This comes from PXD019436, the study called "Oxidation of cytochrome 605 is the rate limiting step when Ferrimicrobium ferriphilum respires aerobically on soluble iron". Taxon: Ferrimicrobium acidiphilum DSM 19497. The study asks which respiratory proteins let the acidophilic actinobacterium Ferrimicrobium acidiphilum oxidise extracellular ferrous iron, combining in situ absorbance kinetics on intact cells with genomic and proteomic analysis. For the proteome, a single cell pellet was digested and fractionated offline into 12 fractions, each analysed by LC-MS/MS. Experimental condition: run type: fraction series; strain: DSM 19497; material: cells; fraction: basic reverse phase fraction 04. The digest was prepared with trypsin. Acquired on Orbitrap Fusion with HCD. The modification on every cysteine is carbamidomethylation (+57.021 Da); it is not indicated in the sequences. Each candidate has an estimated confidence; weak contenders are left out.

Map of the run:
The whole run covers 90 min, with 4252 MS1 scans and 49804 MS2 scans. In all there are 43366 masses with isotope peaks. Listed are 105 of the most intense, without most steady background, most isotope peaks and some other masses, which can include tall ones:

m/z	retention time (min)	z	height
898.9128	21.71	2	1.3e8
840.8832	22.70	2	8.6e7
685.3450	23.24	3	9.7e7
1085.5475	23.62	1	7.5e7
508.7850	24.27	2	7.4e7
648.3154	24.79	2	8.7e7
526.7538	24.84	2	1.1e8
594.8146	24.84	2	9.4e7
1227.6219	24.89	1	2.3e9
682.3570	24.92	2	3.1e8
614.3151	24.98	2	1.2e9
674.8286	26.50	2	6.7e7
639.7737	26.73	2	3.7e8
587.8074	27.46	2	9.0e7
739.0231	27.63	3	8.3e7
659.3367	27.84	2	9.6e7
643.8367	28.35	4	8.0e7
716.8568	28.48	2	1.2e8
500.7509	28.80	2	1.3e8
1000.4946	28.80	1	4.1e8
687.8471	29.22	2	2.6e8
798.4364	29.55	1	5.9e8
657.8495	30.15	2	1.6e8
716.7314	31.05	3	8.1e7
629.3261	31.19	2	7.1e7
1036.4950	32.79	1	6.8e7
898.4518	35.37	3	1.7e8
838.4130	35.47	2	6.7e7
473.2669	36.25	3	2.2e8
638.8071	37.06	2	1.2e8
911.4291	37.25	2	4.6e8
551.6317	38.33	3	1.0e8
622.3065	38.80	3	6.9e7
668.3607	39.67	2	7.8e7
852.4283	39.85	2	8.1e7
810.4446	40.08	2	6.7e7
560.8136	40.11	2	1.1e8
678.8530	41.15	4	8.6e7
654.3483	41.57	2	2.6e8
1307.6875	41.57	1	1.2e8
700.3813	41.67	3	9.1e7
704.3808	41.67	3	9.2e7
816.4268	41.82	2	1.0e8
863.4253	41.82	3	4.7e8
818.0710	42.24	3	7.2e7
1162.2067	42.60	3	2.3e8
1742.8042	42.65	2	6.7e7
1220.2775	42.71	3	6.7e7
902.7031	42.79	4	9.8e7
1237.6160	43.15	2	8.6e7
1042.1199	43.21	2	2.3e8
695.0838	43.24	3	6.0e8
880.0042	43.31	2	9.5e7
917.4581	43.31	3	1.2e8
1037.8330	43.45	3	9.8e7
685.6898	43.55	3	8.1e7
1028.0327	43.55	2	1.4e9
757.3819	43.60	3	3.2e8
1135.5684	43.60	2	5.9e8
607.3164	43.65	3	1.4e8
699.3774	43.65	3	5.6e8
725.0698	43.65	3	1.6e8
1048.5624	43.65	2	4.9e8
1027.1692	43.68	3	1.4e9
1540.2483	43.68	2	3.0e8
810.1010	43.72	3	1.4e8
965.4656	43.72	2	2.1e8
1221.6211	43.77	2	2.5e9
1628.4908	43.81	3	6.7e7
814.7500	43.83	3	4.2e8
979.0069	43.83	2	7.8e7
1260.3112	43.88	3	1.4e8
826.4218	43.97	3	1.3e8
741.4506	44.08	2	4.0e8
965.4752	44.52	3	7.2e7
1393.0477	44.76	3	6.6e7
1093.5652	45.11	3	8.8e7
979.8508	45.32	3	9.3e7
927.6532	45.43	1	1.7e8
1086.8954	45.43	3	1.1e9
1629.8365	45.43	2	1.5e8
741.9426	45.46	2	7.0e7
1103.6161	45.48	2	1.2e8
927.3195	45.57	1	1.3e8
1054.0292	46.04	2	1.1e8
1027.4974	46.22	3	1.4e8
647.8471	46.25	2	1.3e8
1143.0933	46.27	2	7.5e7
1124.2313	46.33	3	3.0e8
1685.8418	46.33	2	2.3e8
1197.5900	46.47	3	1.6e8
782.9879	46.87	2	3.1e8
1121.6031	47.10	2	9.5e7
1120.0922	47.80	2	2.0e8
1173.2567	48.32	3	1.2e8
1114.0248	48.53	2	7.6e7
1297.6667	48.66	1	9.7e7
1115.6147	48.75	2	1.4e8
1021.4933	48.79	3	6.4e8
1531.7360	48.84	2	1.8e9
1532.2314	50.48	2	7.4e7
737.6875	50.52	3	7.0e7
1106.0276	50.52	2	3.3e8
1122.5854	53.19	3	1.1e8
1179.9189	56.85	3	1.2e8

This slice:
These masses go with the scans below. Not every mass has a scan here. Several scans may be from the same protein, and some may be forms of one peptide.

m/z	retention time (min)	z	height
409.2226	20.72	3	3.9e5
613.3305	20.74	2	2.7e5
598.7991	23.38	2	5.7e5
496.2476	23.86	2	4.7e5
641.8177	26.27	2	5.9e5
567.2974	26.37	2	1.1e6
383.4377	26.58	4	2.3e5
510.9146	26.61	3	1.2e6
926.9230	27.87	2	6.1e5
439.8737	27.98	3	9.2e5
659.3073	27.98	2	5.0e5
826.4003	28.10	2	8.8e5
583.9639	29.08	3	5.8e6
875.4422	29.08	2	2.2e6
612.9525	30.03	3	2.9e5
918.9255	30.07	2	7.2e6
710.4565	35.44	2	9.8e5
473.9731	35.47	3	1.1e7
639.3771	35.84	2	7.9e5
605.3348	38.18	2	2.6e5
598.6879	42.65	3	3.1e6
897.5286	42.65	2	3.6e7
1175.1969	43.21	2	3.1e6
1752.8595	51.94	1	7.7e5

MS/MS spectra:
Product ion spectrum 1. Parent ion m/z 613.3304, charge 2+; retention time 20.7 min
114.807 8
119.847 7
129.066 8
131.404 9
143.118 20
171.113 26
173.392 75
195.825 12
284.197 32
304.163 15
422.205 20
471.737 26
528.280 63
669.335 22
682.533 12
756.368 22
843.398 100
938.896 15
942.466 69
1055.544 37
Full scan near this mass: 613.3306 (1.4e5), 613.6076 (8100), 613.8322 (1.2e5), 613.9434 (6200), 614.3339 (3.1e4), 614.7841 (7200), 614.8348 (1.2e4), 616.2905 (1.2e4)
Top candidate: AVIVSSHVEER (firm)
Protein: Electron transfer flavoprotein subunit alpha (etfA, A0A0D8FSW0)
Marked peaks:
114.807 8 ?
119.847 7 ?
129.066 8 ?
131.404 9 ?
143.118 20 a2
171.113 26 b2
173.392 75 ?
195.825 12 ?
284.197 32 b3
304.163 15 y2
422.205 20 y7^2+
471.737 26 y8^2+
528.280 63 y9^2+
669.335 22 y5
682.533 12 ?
756.368 22 y6
843.398 100 y7
938.896 15 ?
942.466 69 y8
1055.544 37 y9

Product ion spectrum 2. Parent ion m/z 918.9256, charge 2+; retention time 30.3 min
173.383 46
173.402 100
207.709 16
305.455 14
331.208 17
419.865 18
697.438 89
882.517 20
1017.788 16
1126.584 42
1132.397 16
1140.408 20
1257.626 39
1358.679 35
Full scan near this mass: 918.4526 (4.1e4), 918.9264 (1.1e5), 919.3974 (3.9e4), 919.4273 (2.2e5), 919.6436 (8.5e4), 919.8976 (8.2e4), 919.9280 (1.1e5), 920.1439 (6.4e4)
Top candidate: EGEYTMEDGQPVVAGVR (good)
Protein: Isoleucine--tRNA ligase (ileS, A0A0D8FWJ5)
Marked peaks:
173.383 46 ?
173.402 100 ?
207.709 16 ?
305.455 14 ?
331.208 17 y3
419.865 18 ?
697.438 89 y7
882.517 20 y9
1017.788 16 ?
1126.584 42 y11
1132.397 16 ?
1140.408 20 b10
1257.626 39 y12
1358.679 35 y13

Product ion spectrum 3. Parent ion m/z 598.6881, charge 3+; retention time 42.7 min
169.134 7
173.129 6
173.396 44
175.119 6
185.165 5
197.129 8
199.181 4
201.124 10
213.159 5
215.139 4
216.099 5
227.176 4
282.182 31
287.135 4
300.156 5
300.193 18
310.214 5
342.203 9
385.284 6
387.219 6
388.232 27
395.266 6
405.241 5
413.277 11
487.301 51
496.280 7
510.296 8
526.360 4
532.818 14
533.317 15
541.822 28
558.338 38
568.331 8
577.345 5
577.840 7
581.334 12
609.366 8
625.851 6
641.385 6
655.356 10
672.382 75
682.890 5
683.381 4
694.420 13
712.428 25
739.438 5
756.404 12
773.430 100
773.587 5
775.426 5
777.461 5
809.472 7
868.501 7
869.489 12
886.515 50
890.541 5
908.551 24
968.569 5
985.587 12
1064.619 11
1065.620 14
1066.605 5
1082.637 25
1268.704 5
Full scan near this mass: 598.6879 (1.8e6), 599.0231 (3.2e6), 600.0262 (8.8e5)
Top candidate: LSVLLDAPVLTNAVNVR (firm)
Protein: Electron transfer flavoprotein subunit alpha (etfA, A0A0D8FSW0)
Marked peaks:
169.134 7 int. PV-28
173.129 6 a2
173.396 44 ?
175.119 6 y1
185.165 5 int. VL-28
197.129 8 int. PV
199.181 4 int. LL-28
201.124 10 b2
213.159 5 int. VL
215.139 4 int. LT
216.099 5 int. TN
227.176 4 int. LL
282.182 31 b3-18
287.135 4 int. TNA
300.156 5 int. LDA
300.193 18 b3
310.214 5 int. PVL
342.203 9 int. LLD
385.284 6 a4
387.219 6 y7^2+
388.232 27 y3
395.266 6 b4-18
405.241 5 ?
413.277 11 b4
487.301 51 y4
496.280 7 ?
510.296 8 ?
526.360 4 b5
532.818 14 y10-18^2+
533.317 15 y10-18^2+ 13C
541.822 28 y10^2+
558.338 38 y5
568.331 8 y11-18^2+
577.345 5 y11^2+
577.840 7 ?
581.334 12 ?
609.366 8 ?
625.851 6 y12-18^2+
641.385 6 b6
655.356 10 y6-17
672.382 75 y6
682.890 5 ?
683.381 4 ?
694.420 13 b7-18
712.428 25 b7
739.438 5 ?
756.404 12 y7-17
773.430 100 y7
773.587 5 ?
775.426 5 ?
777.461 5 ?
809.472 7 ?
868.501 7 y8-18
869.489 12 y8-17
886.515 50 y8
890.541 5 b9-18
908.551 24 b9
968.569 5 ?
985.587 12 y9
1064.619 11 y10-18
1065.620 14 y10-18 13C
1066.605 5 ?
1082.637 25 y10
1268.704 5 y12

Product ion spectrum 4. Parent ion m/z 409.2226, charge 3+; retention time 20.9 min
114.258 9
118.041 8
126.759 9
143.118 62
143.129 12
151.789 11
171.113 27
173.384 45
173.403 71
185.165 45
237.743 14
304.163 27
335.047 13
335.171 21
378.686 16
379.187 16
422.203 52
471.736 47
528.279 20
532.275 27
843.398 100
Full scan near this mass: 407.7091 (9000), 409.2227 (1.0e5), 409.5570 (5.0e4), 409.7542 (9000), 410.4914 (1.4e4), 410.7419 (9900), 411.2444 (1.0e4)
The same neutral mass as scan 1, in a different charge state and at about the same time. Shared peaks include scan 1's b2, y2, y7, y7^2+, y8^2+ and y9^2+.
Top candidate: AVIVSSHVEER (firm)
Protein: Electron transfer flavoprotein subunit alpha (etfA, A0A0D8FSW0)
Marked peaks:
114.258 9 ?
118.041 8 ?
126.759 9 ?
143.118 62 a2
143.129 12 ?
151.789 11 ?
171.113 27 b2
173.384 45 ?
173.403 71 ?
185.165 45 ?
237.743 14 ?
304.163 27 y2
335.047 13 ?
335.171 21 y5^2+
378.686 16 y6^2+
379.187 16 ?
422.203 52 y7^2+
471.736 47 y8^2+
528.279 20 y9^2+
532.275 27 y4
843.398 100 y7

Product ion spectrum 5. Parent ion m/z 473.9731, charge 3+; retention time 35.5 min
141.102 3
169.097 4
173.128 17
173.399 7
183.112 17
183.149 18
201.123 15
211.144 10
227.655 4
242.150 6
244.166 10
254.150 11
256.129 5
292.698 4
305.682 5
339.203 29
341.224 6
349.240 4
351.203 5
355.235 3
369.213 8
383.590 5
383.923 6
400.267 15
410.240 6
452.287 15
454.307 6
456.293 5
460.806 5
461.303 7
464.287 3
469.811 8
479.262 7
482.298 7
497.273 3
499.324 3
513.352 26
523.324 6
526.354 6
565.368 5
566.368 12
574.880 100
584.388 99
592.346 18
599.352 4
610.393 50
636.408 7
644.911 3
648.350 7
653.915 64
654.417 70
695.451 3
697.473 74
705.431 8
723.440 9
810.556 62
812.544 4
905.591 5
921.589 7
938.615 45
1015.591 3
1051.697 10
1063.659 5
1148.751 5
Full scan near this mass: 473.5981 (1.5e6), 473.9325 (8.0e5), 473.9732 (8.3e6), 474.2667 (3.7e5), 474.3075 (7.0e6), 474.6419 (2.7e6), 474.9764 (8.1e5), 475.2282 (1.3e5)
Top candidate: ISAPIQLIAIRPK (firm)
Protein: Electron transfer flavoprotein subunit alpha (etfA, A0A0D8FSW0)
Marked peaks:
141.102 3 int. AP-28
169.097 4 int. AP
173.128 17 a2
173.399 7 ?
183.112 17 b2-18
183.149 18 int. PI-28
201.123 15 b2
211.144 10 int. PI
227.655 4 ?
242.150 6 int. IQ
244.166 10 y2
254.150 11 b3-18
256.129 5 int. SAP
292.698 4 y5^2+
305.682 5 ?
339.203 29 int. PIQ
341.224 6 ?
349.240 4 y6^2+
351.203 5 b4-18
355.235 3 int. IQL
369.213 8 b4
383.590 5 y10^3+
383.923 6 y10^3+ 13C
400.267 15 y3
410.240 6 int. APIQ
452.287 15 int. PIQL
454.307 6 ?
456.293 5 ?
460.806 5 ?
461.303 7 y8-17^2+
464.287 3 b5-18
469.811 8 y8^2+
479.262 7 ?
482.298 7 b5
497.273 3 ?
499.324 3 ?
513.352 26 y4
523.324 6 ?
526.354 6 y9^2+
565.368 5 int. PIQLI
566.368 12 y10-17^2+
574.880 100 y10^2+
584.388 99 y5
592.346 18 b6-18
599.352 4 ?
610.393 50 y11^2+
636.408 7 int. PIQLIA
644.911 3 y12-18^2+
648.350 7 ?
653.915 64 y12^2+
654.417 70 y12^2+ 13C
695.451 3 ?
697.473 74 y6
705.431 8 b7-18
723.440 9 b7
810.556 62 y7
812.544 4 ?
905.591 5 ?
921.589 7 y8-17
938.615 45 y8
1015.591 3 ?
1051.697 10 y9
1063.659 5 ?
1148.751 5 y10

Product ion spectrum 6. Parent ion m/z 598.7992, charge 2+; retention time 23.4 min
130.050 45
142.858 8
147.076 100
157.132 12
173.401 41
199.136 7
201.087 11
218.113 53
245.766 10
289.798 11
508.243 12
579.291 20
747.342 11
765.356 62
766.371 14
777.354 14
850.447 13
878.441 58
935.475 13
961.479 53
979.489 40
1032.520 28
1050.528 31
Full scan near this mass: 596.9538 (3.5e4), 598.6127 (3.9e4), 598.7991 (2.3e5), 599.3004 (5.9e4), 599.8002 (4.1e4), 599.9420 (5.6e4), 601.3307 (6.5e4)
Top candidate: AIGEHAADITAQ (firm)
Protein: Isoleucine--tRNA ligase (ileS, A0A0D8FWJ5)
Marked peaks:
130.050 45 y1-17
142.858 8 ?
147.076 100 y1
157.132 12 a2
173.401 41 ?
199.136 7 ?
201.087 11 y2-17
218.113 53 y2
245.766 10 ?
289.798 11 ?
508.243 12 ?
579.291 20 b6
747.342 11 b8-18
765.356 62 b8
766.371 14 ?
777.354 14 ?
850.447 13 a9
878.441 58 b9
935.475 13 ?
961.479 53 b10-18
979.489 40 b10
1032.520 28 b11-18
1050.528 31 b11

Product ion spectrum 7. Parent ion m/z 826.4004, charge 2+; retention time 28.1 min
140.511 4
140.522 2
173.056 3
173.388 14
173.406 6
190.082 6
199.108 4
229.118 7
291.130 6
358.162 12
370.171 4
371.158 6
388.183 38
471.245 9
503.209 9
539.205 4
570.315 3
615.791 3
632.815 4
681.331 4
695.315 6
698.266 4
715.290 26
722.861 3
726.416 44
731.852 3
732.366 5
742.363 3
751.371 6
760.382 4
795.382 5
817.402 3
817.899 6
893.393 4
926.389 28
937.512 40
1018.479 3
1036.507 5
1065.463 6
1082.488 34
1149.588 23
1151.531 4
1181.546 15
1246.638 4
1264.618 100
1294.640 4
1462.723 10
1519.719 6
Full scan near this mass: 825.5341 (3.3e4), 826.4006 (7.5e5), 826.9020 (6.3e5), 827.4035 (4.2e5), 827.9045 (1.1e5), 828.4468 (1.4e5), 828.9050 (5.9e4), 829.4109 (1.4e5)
Top candidate: IDELVRPNPDDPTGN (firm)
Protein: Isoleucine--tRNA ligase (ileS, A0A0D8FWJ5)
Marked peaks:
140.511 4 ?
140.522 2 ?
173.056 3 y2-17
173.388 14 ?
173.406 6 ?
190.082 6 y2
199.108 4 int. PT
229.118 7 b2
291.130 6 y3
358.162 12 b3
370.171 4 y4-18
371.158 6 y4-17
388.183 38 y4
471.245 9 b4
503.209 9 y5
539.205 4 ?
570.315 3 b5
615.791 3 ?
632.815 4 b11^2+
681.331 4 b12^2+
695.315 6 ?
698.266 4 y7-17
715.290 26 y7
722.861 3 b13-18^2+
726.416 44 b6
731.852 3 b13^2+
732.366 5 ?
742.363 3 ?
751.371 6 b14-18^2+
760.382 4 b14^2+
795.382 5 ?
817.402 3 precursor-18^2+
817.899 6 precursor-17^2+
893.393 4 ?
926.389 28 y9
937.512 40 b8
1018.479 3 ?
1036.507 5 ?
1065.463 6 y10-17
1082.488 34 y10
1149.588 23 b10
1151.531 4 ?
1181.546 15 y11
1246.638 4 ?
1264.618 100 b11
1294.640 4 y12
1462.723 10 b13
1519.719 6 b14

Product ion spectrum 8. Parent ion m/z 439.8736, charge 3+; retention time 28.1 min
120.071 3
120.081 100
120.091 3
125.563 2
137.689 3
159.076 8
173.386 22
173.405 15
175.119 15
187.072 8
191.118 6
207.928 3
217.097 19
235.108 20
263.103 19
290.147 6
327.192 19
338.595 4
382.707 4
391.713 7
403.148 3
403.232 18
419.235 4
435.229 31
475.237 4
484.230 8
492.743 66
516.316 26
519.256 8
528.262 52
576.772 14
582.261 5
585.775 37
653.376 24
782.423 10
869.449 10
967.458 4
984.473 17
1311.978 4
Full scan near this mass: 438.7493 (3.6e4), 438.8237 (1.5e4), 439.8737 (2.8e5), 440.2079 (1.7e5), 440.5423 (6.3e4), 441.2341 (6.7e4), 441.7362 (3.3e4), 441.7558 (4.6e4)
Top candidate: FDAN(+0.98)SEHLLDR (firm)
Protein: Isoleucine--tRNA ligase (ileS, A0A0D8FWJ5)
Marked peaks:
120.071 3 ?
120.081 100 immonium F
120.091 3 ?
125.563 2 ?
137.689 3 ?
159.076 8 int. DA-28
173.386 22 ?
173.405 15 ?
175.119 15 y1
187.072 8 int. DA
191.118 6 ?
207.928 3 ?
217.097 19 ?
235.108 20 a2
263.103 19 b2
290.147 6 y2
327.192 19 y5^2+
338.595 4 ?
382.707 4 y6-18^2+
391.713 7 y6^2+
403.148 3 int. AN(+0.98)SE
403.232 18 y3
419.235 4 ?
435.229 31 y7^2+
475.237 4 ?
484.230 8 y8-17^2+
492.743 66 y8^2+
516.316 26 y4
519.256 8 y9-18^2+
528.262 52 y9^2+
576.772 14 y10-18^2+
582.261 5 ?
585.775 37 y10^2+
653.376 24 y5
782.423 10 y6
869.449 10 y7
967.458 4 y8-17
984.473 17 y8
1311.978 4 ?

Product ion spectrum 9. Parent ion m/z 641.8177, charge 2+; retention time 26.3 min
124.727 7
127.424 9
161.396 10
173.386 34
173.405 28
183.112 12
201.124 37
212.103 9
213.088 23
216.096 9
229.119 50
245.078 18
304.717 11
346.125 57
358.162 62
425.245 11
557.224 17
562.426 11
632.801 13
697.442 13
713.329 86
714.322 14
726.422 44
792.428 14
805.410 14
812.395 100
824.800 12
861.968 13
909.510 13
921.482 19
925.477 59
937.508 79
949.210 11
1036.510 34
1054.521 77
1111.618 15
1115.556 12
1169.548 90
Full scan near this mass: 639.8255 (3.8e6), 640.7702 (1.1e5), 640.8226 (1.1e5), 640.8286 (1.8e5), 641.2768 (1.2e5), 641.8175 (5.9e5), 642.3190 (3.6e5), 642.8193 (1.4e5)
Compared with scan 7, the neutral mass is about 369.17 Da lighter. The peaks in common include scan 7's b2, b3, b6 and b8. Shifted by that mass: that scan's y7 to 346.125 (y3 here), y9 to 557.224 (y5 here), y10 to 713.329 (y6 here), y11 to 812.395 (y7 here), y12 to 925.477 (y8 here).
Top candidate: IDELVRPNPDD (firm)
Protein: Isoleucine--tRNA ligase (ileS, A0A0D8FWJ5)
Marked peaks:
124.727 7 ?
127.424 9 ?
161.396 10 ?
173.386 34 ?
173.405 28 ?
183.112 12 ?
201.124 37 a2
212.103 9 int. PN
213.088 23 int. PD
216.096 9 ?
229.119 50 b2
245.078 18 int. DE
304.717 11 ?
346.125 57 y3
358.162 62 b3
425.245 11 ?
557.224 17 y5
562.426 11 ?
632.801 13 ?
697.442 13 ?
713.329 86 y6
714.322 14 ?
726.422 44 b6
792.428 14 ?
805.410 14 ?
812.395 100 y7
824.800 12 ?
861.968 13 ?
909.510 13 ?
921.482 19 ?
925.477 59 y8
937.508 79 b8
949.210 11 ?
1036.510 34 y9-18
1054.521 77 y9
1111.618 15 ?
1115.556 12 ?
1169.548 90 y10

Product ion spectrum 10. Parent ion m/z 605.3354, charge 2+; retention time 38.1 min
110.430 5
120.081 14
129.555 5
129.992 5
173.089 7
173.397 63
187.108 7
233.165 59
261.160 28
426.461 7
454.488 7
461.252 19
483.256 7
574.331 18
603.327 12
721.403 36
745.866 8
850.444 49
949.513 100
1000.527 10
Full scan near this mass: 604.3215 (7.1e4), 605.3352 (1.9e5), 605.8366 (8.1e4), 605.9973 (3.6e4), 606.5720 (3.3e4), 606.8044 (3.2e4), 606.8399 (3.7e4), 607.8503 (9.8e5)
Top candidate: FIVEFIGQTR (firm)
Protein: Isoleucine--tRNA ligase (ileS, A0A0D8FWJ5)
Marked peaks:
110.430 5 ?
120.081 14 immonium F
129.555 5 ?
129.992 5 ?
173.089 7 ?
173.397 63 ?
187.108 7 ?
233.165 59 a2
261.160 28 b2
426.461 7 ?
454.488 7 ?
461.252 19 y4
483.256 7 ?
574.331 18 y5
603.327 12 ?
721.403 36 y6
745.866 8 ?
850.444 49 y7
949.513 100 y8
1000.527 10 ?

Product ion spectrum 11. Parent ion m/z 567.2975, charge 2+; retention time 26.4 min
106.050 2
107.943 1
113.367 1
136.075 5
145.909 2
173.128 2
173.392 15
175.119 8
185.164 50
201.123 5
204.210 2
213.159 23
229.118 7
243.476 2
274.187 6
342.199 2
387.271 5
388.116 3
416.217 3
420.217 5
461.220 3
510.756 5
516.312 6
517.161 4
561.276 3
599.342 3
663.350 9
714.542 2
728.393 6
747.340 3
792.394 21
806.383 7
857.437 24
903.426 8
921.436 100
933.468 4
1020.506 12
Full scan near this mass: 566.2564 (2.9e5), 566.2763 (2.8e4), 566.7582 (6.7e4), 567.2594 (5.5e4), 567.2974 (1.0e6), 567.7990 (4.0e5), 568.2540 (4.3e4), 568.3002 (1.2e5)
Top candidate: LVEEM(+15.99)ELVR (firm)
Protein: Isoleucine--tRNA ligase (ileS, A0A0D8FWJ5)
Marked peaks:
106.050 2 ?
107.943 1 ?
113.367 1 ?
136.075 5 ?
145.909 2 ?
173.128 2 ?
173.392 15 ?
175.119 8 y1
185.164 50 a2
201.123 5 int. VE-28
204.210 2 ?
213.159 23 b2
229.118 7 int. VE
243.476 2 ?
274.187 6 y2
342.199 2 b3
387.271 5 y3
388.116 3 ?
416.217 3 ?
420.217 5 ?
461.220 3 y7^2+
510.756 5 y8^2+
516.312 6 y4
517.161 4 ?
561.276 3 ?
599.342 3 ?
663.350 9 y5
714.542 2 ?
728.393 6 y6-64
747.340 3 ?
792.394 21 y6
806.383 7 ?
857.437 24 y7-64
903.426 8 y7-18
921.436 100 y7
933.468 4 ?
1020.506 12 y8

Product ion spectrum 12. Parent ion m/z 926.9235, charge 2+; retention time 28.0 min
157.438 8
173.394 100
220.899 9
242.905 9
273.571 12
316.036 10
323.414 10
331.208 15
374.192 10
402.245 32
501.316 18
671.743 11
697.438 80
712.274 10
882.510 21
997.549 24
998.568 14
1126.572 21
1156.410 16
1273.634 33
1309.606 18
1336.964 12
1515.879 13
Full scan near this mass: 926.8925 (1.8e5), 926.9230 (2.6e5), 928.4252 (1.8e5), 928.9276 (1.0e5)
Compared with scan 2, this peptide measures about 16.00 Da heavier. Shared peaks include that scan's y3, y7, y9 and y11. Shifted by that mass: that scan's b10 to 1156.410, y12 to 1273.634.
Top candidate: EGEYTM(+15.99)EDGQPVVAGVR (firm)
Protein: Isoleucine--tRNA ligase (ileS, A0A0D8FWJ5)
Marked peaks:
157.438 8 ?
173.394 100 ?
220.899 9 ?
242.905 9 ?
273.571 12 ?
316.036 10 ?
323.414 10 ?
331.208 15 y3
374.192 10 ?
402.245 32 y4
501.316 18 y5
671.743 11 ?
697.438 80 y7
712.274 10 ?
882.510 21 y9
997.549 24 y10
998.568 14 ?
1126.572 21 y11
1156.410 16 b10
1273.634 33 y12
1309.606 18 ?
1336.964 12 ?
1515.879 13 ?

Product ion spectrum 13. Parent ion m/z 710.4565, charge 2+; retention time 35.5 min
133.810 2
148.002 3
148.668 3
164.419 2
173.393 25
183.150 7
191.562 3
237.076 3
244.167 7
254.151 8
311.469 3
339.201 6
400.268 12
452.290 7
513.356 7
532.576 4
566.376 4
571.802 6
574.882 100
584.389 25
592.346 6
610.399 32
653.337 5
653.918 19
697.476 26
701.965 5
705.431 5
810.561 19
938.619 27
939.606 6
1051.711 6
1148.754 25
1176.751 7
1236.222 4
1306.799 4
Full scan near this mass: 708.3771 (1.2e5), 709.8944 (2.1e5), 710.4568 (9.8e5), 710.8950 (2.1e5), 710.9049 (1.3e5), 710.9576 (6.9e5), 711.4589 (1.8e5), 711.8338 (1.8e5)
The same neutral mass as scan 5, at another charge and at about the same time. Shared peaks include scan 5's y6, y7, y8, y9, y10, y10^2+, y11^2+ and y12^2+.
Top candidate: ISAPIQLIAIRPK (firm)
Protein: Electron transfer flavoprotein subunit alpha (etfA, A0A0D8FSW0)
Marked peaks:
133.810 2 ?
148.002 3 ?
148.668 3 ?
164.419 2 ?
173.393 25 ?
183.150 7 ?
191.562 3 ?
237.076 3 ?
244.167 7 y2
254.151 8 b3-18
311.469 3 ?
339.201 6 int. PIQ
400.268 12 y3
452.290 7 int. PIQL
513.356 7 y4
532.576 4 ?
566.376 4 ?
571.802 6 ?
574.882 100 y10^2+
584.389 25 y5
592.346 6 b6-18
610.399 32 y11^2+
653.337 5 ?
653.918 19 y12^2+
697.476 26 y6
701.965 5 ?
705.431 5 b7-18
810.561 19 y7
938.619 27 y8
939.606 6 ?
1051.711 6 y9
1148.754 25 y10
1176.751 7 b11
1236.222 4 ?
1306.799 4 ?

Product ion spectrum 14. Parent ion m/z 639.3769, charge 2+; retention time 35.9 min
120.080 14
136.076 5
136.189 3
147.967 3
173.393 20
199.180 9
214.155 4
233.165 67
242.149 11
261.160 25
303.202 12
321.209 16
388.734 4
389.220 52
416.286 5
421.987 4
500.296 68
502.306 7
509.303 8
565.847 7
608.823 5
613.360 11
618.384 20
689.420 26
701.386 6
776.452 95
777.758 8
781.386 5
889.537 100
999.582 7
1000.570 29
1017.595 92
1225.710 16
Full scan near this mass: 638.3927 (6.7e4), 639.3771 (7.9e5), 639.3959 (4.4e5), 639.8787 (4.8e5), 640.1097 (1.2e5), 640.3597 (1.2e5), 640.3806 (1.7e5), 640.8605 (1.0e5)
Top candidate: FIQLSATTLGVK (firm)
Protein: Replication-associated recombination protein A (rarA, A0A0D8FQA4)
Marked peaks:
120.080 14 immonium F
136.076 5 ?
136.189 3 ?
147.967 3 ?
173.393 20 ?
199.180 9 ?
214.155 4 int. IQ-28
233.165 67 a2
242.149 11 int. IQ
261.160 25 b2
303.202 12 y3
321.209 16 ?
388.734 4 y8^2+
389.220 52 b3
416.286 5 y4
421.987 4 ?
500.296 68 y10-18^2+
502.306 7 b4
509.303 8 y10^2+
565.847 7 y11^2+
608.823 5 ?
613.360 11 ?
618.384 20 y6
689.420 26 y7
701.386 6 ?
776.452 95 y8
777.758 8 ?
781.386 5 ?
889.537 100 y9
999.582 7 y10-18
1000.570 29 y10-17
1017.595 92 y10
1225.710 16 ?

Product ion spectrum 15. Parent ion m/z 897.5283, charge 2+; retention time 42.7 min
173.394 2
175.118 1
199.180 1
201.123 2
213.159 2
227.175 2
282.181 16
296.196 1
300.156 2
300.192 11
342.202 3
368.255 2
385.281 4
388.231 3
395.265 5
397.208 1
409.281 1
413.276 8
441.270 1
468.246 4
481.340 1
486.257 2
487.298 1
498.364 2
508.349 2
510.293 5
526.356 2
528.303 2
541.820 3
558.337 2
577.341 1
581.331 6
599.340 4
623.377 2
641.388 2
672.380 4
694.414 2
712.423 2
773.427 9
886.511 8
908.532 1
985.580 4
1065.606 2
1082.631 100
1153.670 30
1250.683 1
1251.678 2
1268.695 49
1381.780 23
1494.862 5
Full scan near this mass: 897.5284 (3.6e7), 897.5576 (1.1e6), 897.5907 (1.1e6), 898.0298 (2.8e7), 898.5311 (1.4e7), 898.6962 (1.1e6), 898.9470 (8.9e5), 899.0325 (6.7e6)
Same neutral mass as scan 3, in a different charge state and at about the same time. The peaks in common include that scan's y6, y7, y8, y9, y10, y10^2+, y11^2+ and y12.
Top candidate: LSVLLDAPVLTNAVNVR (firm)
Protein: Electron transfer flavoprotein subunit alpha (etfA, A0A0D8FSW0)
Marked peaks:
173.394 2 ?
175.118 1 y1
199.180 1 int. LL-28
201.123 2 b2
213.159 2 int. VL
227.175 2 int. LL
282.181 16 b3-18
296.196 1 ?
300.156 2 int. LDA
300.192 11 b3
342.202 3 int. LLD
368.255 2 ?
385.281 4 a4
388.231 3 y3
395.265 5 b4-18
397.208 1 int. LDAP
409.281 1 ?
413.276 8 b4
441.270 1 int. VLLD
468.246 4 ?
481.340 1 ?
486.257 2 ?
487.298 1 y4
498.364 2 a5
508.349 2 b5-18
510.293 5 ?
526.356 2 b5
528.303 2 ?
541.820 3 y10^2+
558.337 2 y5
577.341 1 y11^2+
581.331 6 ?
599.340 4 ?
623.377 2 b6-18
641.388 2 b6
672.380 4 y6
694.414 2 b7-18
712.423 2 b7
773.427 9 y7
886.511 8 y8
908.532 1 ?
985.580 4 y9
1065.606 2 y10-17
1082.631 100 y10
1153.670 30 y11
1250.683 1 y12-18
1251.678 2 y12-17
1268.695 49 y12
1381.780 23 y13
1494.862 5 y14

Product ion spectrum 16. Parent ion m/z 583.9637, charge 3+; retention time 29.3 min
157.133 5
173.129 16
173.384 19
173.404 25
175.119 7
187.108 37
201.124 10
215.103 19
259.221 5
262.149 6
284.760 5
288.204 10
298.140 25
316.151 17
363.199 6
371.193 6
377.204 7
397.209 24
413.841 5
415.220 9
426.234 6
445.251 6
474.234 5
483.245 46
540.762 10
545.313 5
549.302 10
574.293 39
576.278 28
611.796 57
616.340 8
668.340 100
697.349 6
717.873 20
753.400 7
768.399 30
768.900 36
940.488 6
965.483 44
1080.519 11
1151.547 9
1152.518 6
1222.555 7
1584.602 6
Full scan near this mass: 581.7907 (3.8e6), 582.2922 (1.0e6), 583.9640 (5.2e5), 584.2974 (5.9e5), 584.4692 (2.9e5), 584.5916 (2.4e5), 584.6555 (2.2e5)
Top candidate: DVTVLAADPDHAQEIR (firm)
Protein: NAD-dependent malic enzyme (FEAC_09470, A0A0D8FVD9)
Marked peaks:
157.133 5 ?
173.129 16 int. VT-28
173.384 19 ?
173.404 25 ?
175.119 7 y1
187.108 37 a2
201.124 10 int. VT
215.103 19 b2
259.221 5 ?
262.149 6 ?
284.760 5 ?
288.204 10 y2
298.140 25 b3-18
316.151 17 b3
363.199 6 ?
371.193 6 int. QEI
377.204 7 y6^2+
397.209 24 b4-18
413.841 5 ?
415.220 9 b4
426.234 6 ?
445.251 6 ?
474.234 5 ?
483.245 46 y8^2+
540.762 10 y9^2+
545.313 5 ?
549.302 10 ?
574.293 39 ?
576.278 28 y10^2+
611.796 57 y11^2+
616.340 8 y5
668.340 100 y12^2+
697.349 6 ?
717.873 20 y13^2+
753.400 7 y6
768.399 30 y14^2+
768.900 36 y14^2+ 13C
940.488 6 ?
965.483 44 y8
1080.519 11 y9
1151.547 9 y10
1152.518 6 ?
1222.555 7 ?
1584.602 6 ?

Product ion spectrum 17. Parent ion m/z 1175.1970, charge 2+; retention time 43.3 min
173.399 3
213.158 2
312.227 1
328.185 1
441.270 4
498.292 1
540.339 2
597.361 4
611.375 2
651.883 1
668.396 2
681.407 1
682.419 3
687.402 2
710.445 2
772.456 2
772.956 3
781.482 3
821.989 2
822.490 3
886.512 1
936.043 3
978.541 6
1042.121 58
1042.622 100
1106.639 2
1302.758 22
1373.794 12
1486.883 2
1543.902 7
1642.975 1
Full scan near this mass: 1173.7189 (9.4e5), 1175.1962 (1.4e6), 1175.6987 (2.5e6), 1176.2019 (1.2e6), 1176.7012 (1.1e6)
Top candidate: DVLARLSVLLDAPVLTNAVNVR via the M+1 peak (tentative)
Protein: Electron transfer flavoprotein subunit alpha (etfA, A0A0D8FSW0), if the peptide is right
Marked peaks:
173.399 3 ?
213.158 2 ?
312.227 1 ?
328.185 1 b3
441.270 4 ?
498.292 1 ?
540.339 2 ?
597.361 4 ?
611.375 2 ?
651.883 1 ?
668.396 2 b6
681.407 1 ?
682.419 3 ?
687.402 2 ?
710.445 2 ?
772.456 2 ?
772.956 3 ?
781.482 3 ?
821.989 2 ?
822.490 3 ?
886.512 1 y8
936.043 3 ?
978.541 6 ?
1042.121 58 ?
1042.622 100 ?
1106.639 2 ?
1302.758 22 ?
1373.794 12 ?
1486.883 2 ?
1543.902 7 ?
1642.975 1 ?

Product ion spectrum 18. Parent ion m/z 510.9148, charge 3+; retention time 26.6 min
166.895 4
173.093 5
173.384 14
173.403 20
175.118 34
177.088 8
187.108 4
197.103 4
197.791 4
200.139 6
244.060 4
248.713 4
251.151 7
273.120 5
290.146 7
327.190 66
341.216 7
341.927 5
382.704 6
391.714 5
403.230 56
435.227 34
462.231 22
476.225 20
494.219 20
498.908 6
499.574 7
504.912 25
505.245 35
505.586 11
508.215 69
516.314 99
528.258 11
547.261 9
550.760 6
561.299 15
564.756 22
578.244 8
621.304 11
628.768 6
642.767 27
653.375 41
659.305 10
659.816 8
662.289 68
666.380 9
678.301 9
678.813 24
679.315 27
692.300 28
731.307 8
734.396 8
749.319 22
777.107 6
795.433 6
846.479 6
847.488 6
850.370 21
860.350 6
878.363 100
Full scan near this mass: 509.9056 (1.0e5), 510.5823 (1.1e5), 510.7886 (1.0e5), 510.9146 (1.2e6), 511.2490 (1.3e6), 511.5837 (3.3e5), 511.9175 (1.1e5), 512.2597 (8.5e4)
Relative to scan 8, the neutral mass is about 213.12 Da heavier. The peaks in common include scan 8's y2, y3, y4, y5, y5^2+, y6^2+, y7^2+ and y9^2+. Shifted by that mass: that scan's b2 to 476.225 (b4 here).
Top candidate: GRFDAN(+0.98)SEHLLDR (firm)
Protein: Isoleucine--tRNA ligase (ileS, A0A0D8FWJ5)
Marked peaks:
166.895 4 ?
173.093 5 ?
173.384 14 ?
173.403 20 ?
175.118 34 y1
177.088 8 ?
187.108 4 ?
197.103 4 b2-17
197.791 4 ?
200.139 6 ?
244.060 4 ?
248.713 4 ?
251.151 7 int. HL
273.120 5 y2-17
290.146 7 y2
327.190 66 y5^2+
341.216 7 ?
341.927 5 ?
382.704 6 y6-18^2+
391.714 5 y6^2+
403.230 56 y3
435.227 34 y7^2+
462.231 22 ?
476.225 20 b4
494.219 20 ?
498.908 6 ?
499.574 7 ?
504.912 25 precursor-18^3+
505.245 35 precursor-18^3+ 13C
505.586 11 ?
508.215 69 b9^2+
516.314 99 y4
528.258 11 y9^2+
547.261 9 b5
550.760 6 ?
561.299 15 ?
564.756 22 b10^2+
578.244 8 ?
621.304 11 b11^2+
628.768 6 ?
642.767 27 ?
653.375 41 y5
659.305 10 y11^2+
659.816 8 ?
662.289 68 b6
666.380 9 ?
678.301 9 ?
678.813 24 b12^2+
679.315 27 b12^2+ 13C
692.300 28 ?
731.307 8 b7-18
734.396 8 ?
749.319 22 b7
777.107 6 ?
795.433 6 ?
846.479 6 ?
847.488 6 ?
850.370 21 a8
860.350 6 b8-18
878.363 100 b8

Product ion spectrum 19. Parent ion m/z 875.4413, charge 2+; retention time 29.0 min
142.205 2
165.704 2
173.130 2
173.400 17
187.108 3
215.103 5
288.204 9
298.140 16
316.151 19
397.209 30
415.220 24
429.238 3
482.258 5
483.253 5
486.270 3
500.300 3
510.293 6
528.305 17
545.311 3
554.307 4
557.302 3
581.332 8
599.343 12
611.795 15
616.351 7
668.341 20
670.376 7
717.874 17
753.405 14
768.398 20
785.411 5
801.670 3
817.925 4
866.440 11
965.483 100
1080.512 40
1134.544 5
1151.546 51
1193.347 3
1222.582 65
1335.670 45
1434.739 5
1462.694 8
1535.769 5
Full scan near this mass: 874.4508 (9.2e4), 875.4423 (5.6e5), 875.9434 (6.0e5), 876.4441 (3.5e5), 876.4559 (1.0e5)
Same neutral mass as scan 16, at another charge and at about the same time. The peaks in common include that scan's y6, y8, y9, y10, y11^2+, y12^2+, y13^2+ and y14^2+.
Top candidate: DVTVLAADPDHAQEIR (firm)
Protein: NAD-dependent malic enzyme (FEAC_09470, A0A0D8FVD9)
Marked peaks:
142.205 2 ?
165.704 2 ?
173.130 2 ?
173.400 17 ?
187.108 3 a2
215.103 5 b2
288.204 9 y2
298.140 16 b3-18
316.151 19 b3
397.209 30 b4-18
415.220 24 b4
429.238 3 ?
482.258 5 ?
483.253 5 ?
486.270 3 ?
500.300 3 ?
510.293 6 b5-18
528.305 17 b5
545.311 3 y4
554.307 4 ?
557.302 3 ?
581.332 8 b6-18
599.343 12 b6
611.795 15 y11^2+
616.351 7 y5
668.341 20 y12^2+
670.376 7 b7
717.874 17 y13^2+
753.405 14 y6
768.398 20 y14^2+
785.411 5 b8
801.670 3 ?
817.925 4 y15^2+
866.440 11 precursor-18^2+
965.483 100 y8
1080.512 40 y9
1134.544 5 b11
1151.546 51 y10
1193.347 3 ?
1222.582 65 y11
1335.670 45 y12
1434.739 5 y13
1462.694 8 b14
1535.769 5 y14

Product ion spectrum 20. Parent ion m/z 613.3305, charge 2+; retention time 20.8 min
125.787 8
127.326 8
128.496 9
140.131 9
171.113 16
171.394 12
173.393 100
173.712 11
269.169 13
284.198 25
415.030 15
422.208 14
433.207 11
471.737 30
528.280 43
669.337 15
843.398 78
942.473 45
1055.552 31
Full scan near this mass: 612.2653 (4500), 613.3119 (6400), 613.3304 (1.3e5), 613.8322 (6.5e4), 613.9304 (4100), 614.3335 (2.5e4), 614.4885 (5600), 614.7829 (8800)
The same precursor as scan 1 and at about the same time. Shared peaks include that scan's b3, y5, y7, y7^2+, y8, y8^2+, y9 and y9^2+.
Top candidate: AVIVSSHVEER (firm)
Protein: Electron transfer flavoprotein subunit alpha (etfA, A0A0D8FSW0)
Marked peaks:
125.787 8 ?
127.326 8 ?
128.496 9 ?
140.131 9 ?
171.113 16 b2
171.394 12 ?
173.393 100 ?
173.712 11 ?
269.169 13 ?
284.198 25 b3
415.030 15 ?
422.208 14 y7^2+
433.207 11 y3
471.737 30 y8^2+
528.280 43 y9^2+
669.337 15 y5
843.398 78 y7
942.473 45 y8
1055.552 31 y9

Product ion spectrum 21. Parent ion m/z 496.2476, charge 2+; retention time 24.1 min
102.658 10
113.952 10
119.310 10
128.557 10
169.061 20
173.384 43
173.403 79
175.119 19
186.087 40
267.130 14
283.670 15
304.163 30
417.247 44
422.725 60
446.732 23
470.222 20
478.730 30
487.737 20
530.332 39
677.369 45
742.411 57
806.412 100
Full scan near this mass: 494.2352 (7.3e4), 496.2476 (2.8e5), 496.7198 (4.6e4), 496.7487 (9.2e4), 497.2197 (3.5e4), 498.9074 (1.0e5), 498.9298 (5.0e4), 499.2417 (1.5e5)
Top candidate: GQEM(+15.99)LLER (firm)
Protein: Isoleucine--tRNA ligase (ileS, A0A0D8FWJ5)
Marked peaks:
102.658 10 ?
113.952 10 ?
119.310 10 ?
128.557 10 ?
169.061 20 b2-17
173.384 43 ?
173.403 79 ?
175.119 19 y1
186.087 40 b2
267.130 14 ?
283.670 15 ?
304.163 30 y2
417.247 44 y3
422.725 60 ?
446.732 23 ?
470.222 20 ?
478.730 30 ?
487.737 20 precursor-17^2+
530.332 39 y4
677.369 45 y5
742.411 57 y6-64
806.412 100 y6

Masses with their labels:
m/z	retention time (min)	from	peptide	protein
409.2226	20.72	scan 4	AVIVSSHVEER	etfA
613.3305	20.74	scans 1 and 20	AVIVSSHVEER	etfA
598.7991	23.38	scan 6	AIGEHAADITAQ	ileS
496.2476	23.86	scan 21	GQEM(+15.99)LLER	ileS
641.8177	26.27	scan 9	IDELVRPNPDD	ileS
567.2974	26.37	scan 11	LVEEM(+15.99)ELVR	ileS
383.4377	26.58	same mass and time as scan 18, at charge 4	GRFDAN(+0.98)SEHLLDR	ileS
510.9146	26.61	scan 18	GRFDAN(+0.98)SEHLLDR	ileS
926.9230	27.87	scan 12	EGEYTM(+15.99)EDGQPVVAGVR	ileS
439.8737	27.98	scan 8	FDAN(+0.98)SEHLLDR	ileS
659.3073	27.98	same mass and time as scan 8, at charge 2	FDAN(+0.98)SEHLLDR	ileS
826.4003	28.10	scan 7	IDELVRPNPDDPTGN	ileS
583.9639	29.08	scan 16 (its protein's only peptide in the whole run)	DVTVLAADPDHAQEIR	NAD-dependent malic enzyme (A0A0D8FVD9) (rests on one peptide)
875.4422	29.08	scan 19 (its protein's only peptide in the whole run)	DVTVLAADPDHAQEIR	NAD-dependent malic enzyme (A0A0D8FVD9) (rests on one peptide)
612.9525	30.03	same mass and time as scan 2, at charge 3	EGEYTMEDGQPVVAGVR	ileS
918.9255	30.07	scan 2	EGEYTMEDGQPVVAGVR	ileS
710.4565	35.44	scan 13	ISAPIQLIAIRPK	etfA
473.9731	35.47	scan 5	ISAPIQLIAIRPK	etfA
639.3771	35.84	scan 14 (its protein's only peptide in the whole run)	FIQLSATTLGVK	rarA (rests on one peptide)
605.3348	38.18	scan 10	FIVEFIGQTR	ileS
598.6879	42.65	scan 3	LSVLLDAPVLTNAVNVR	etfA
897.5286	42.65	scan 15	LSVLLDAPVLTNAVNVR	etfA
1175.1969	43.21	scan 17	DVLARLSVLLDAPVLTNAVNVR via the M+1 peak (uncertain)	etfA, if the peptide is right
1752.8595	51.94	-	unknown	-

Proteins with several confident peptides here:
- Scans 1, 3, 4, 5, 13, 15 and 20: 3 peptides of Electron transfer flavoprotein subunit alpha (etfA, A0A0D8FSW0). These scans cover residues 104-120, 143-155 and 184-194 of its 323 residues. Scan 17 may belong here too.
- Scans 2, 6, 7, 8, 9, 10, 11, 12, 18 and 21: 9 peptides of Isoleucine--tRNA ligase (ileS, A0A0D8FWJ5). These scans cover residues 523-537, 579-588, 658-665, 697-709, 828-836, 924-940 and 1022-1033 of its 1070 residues.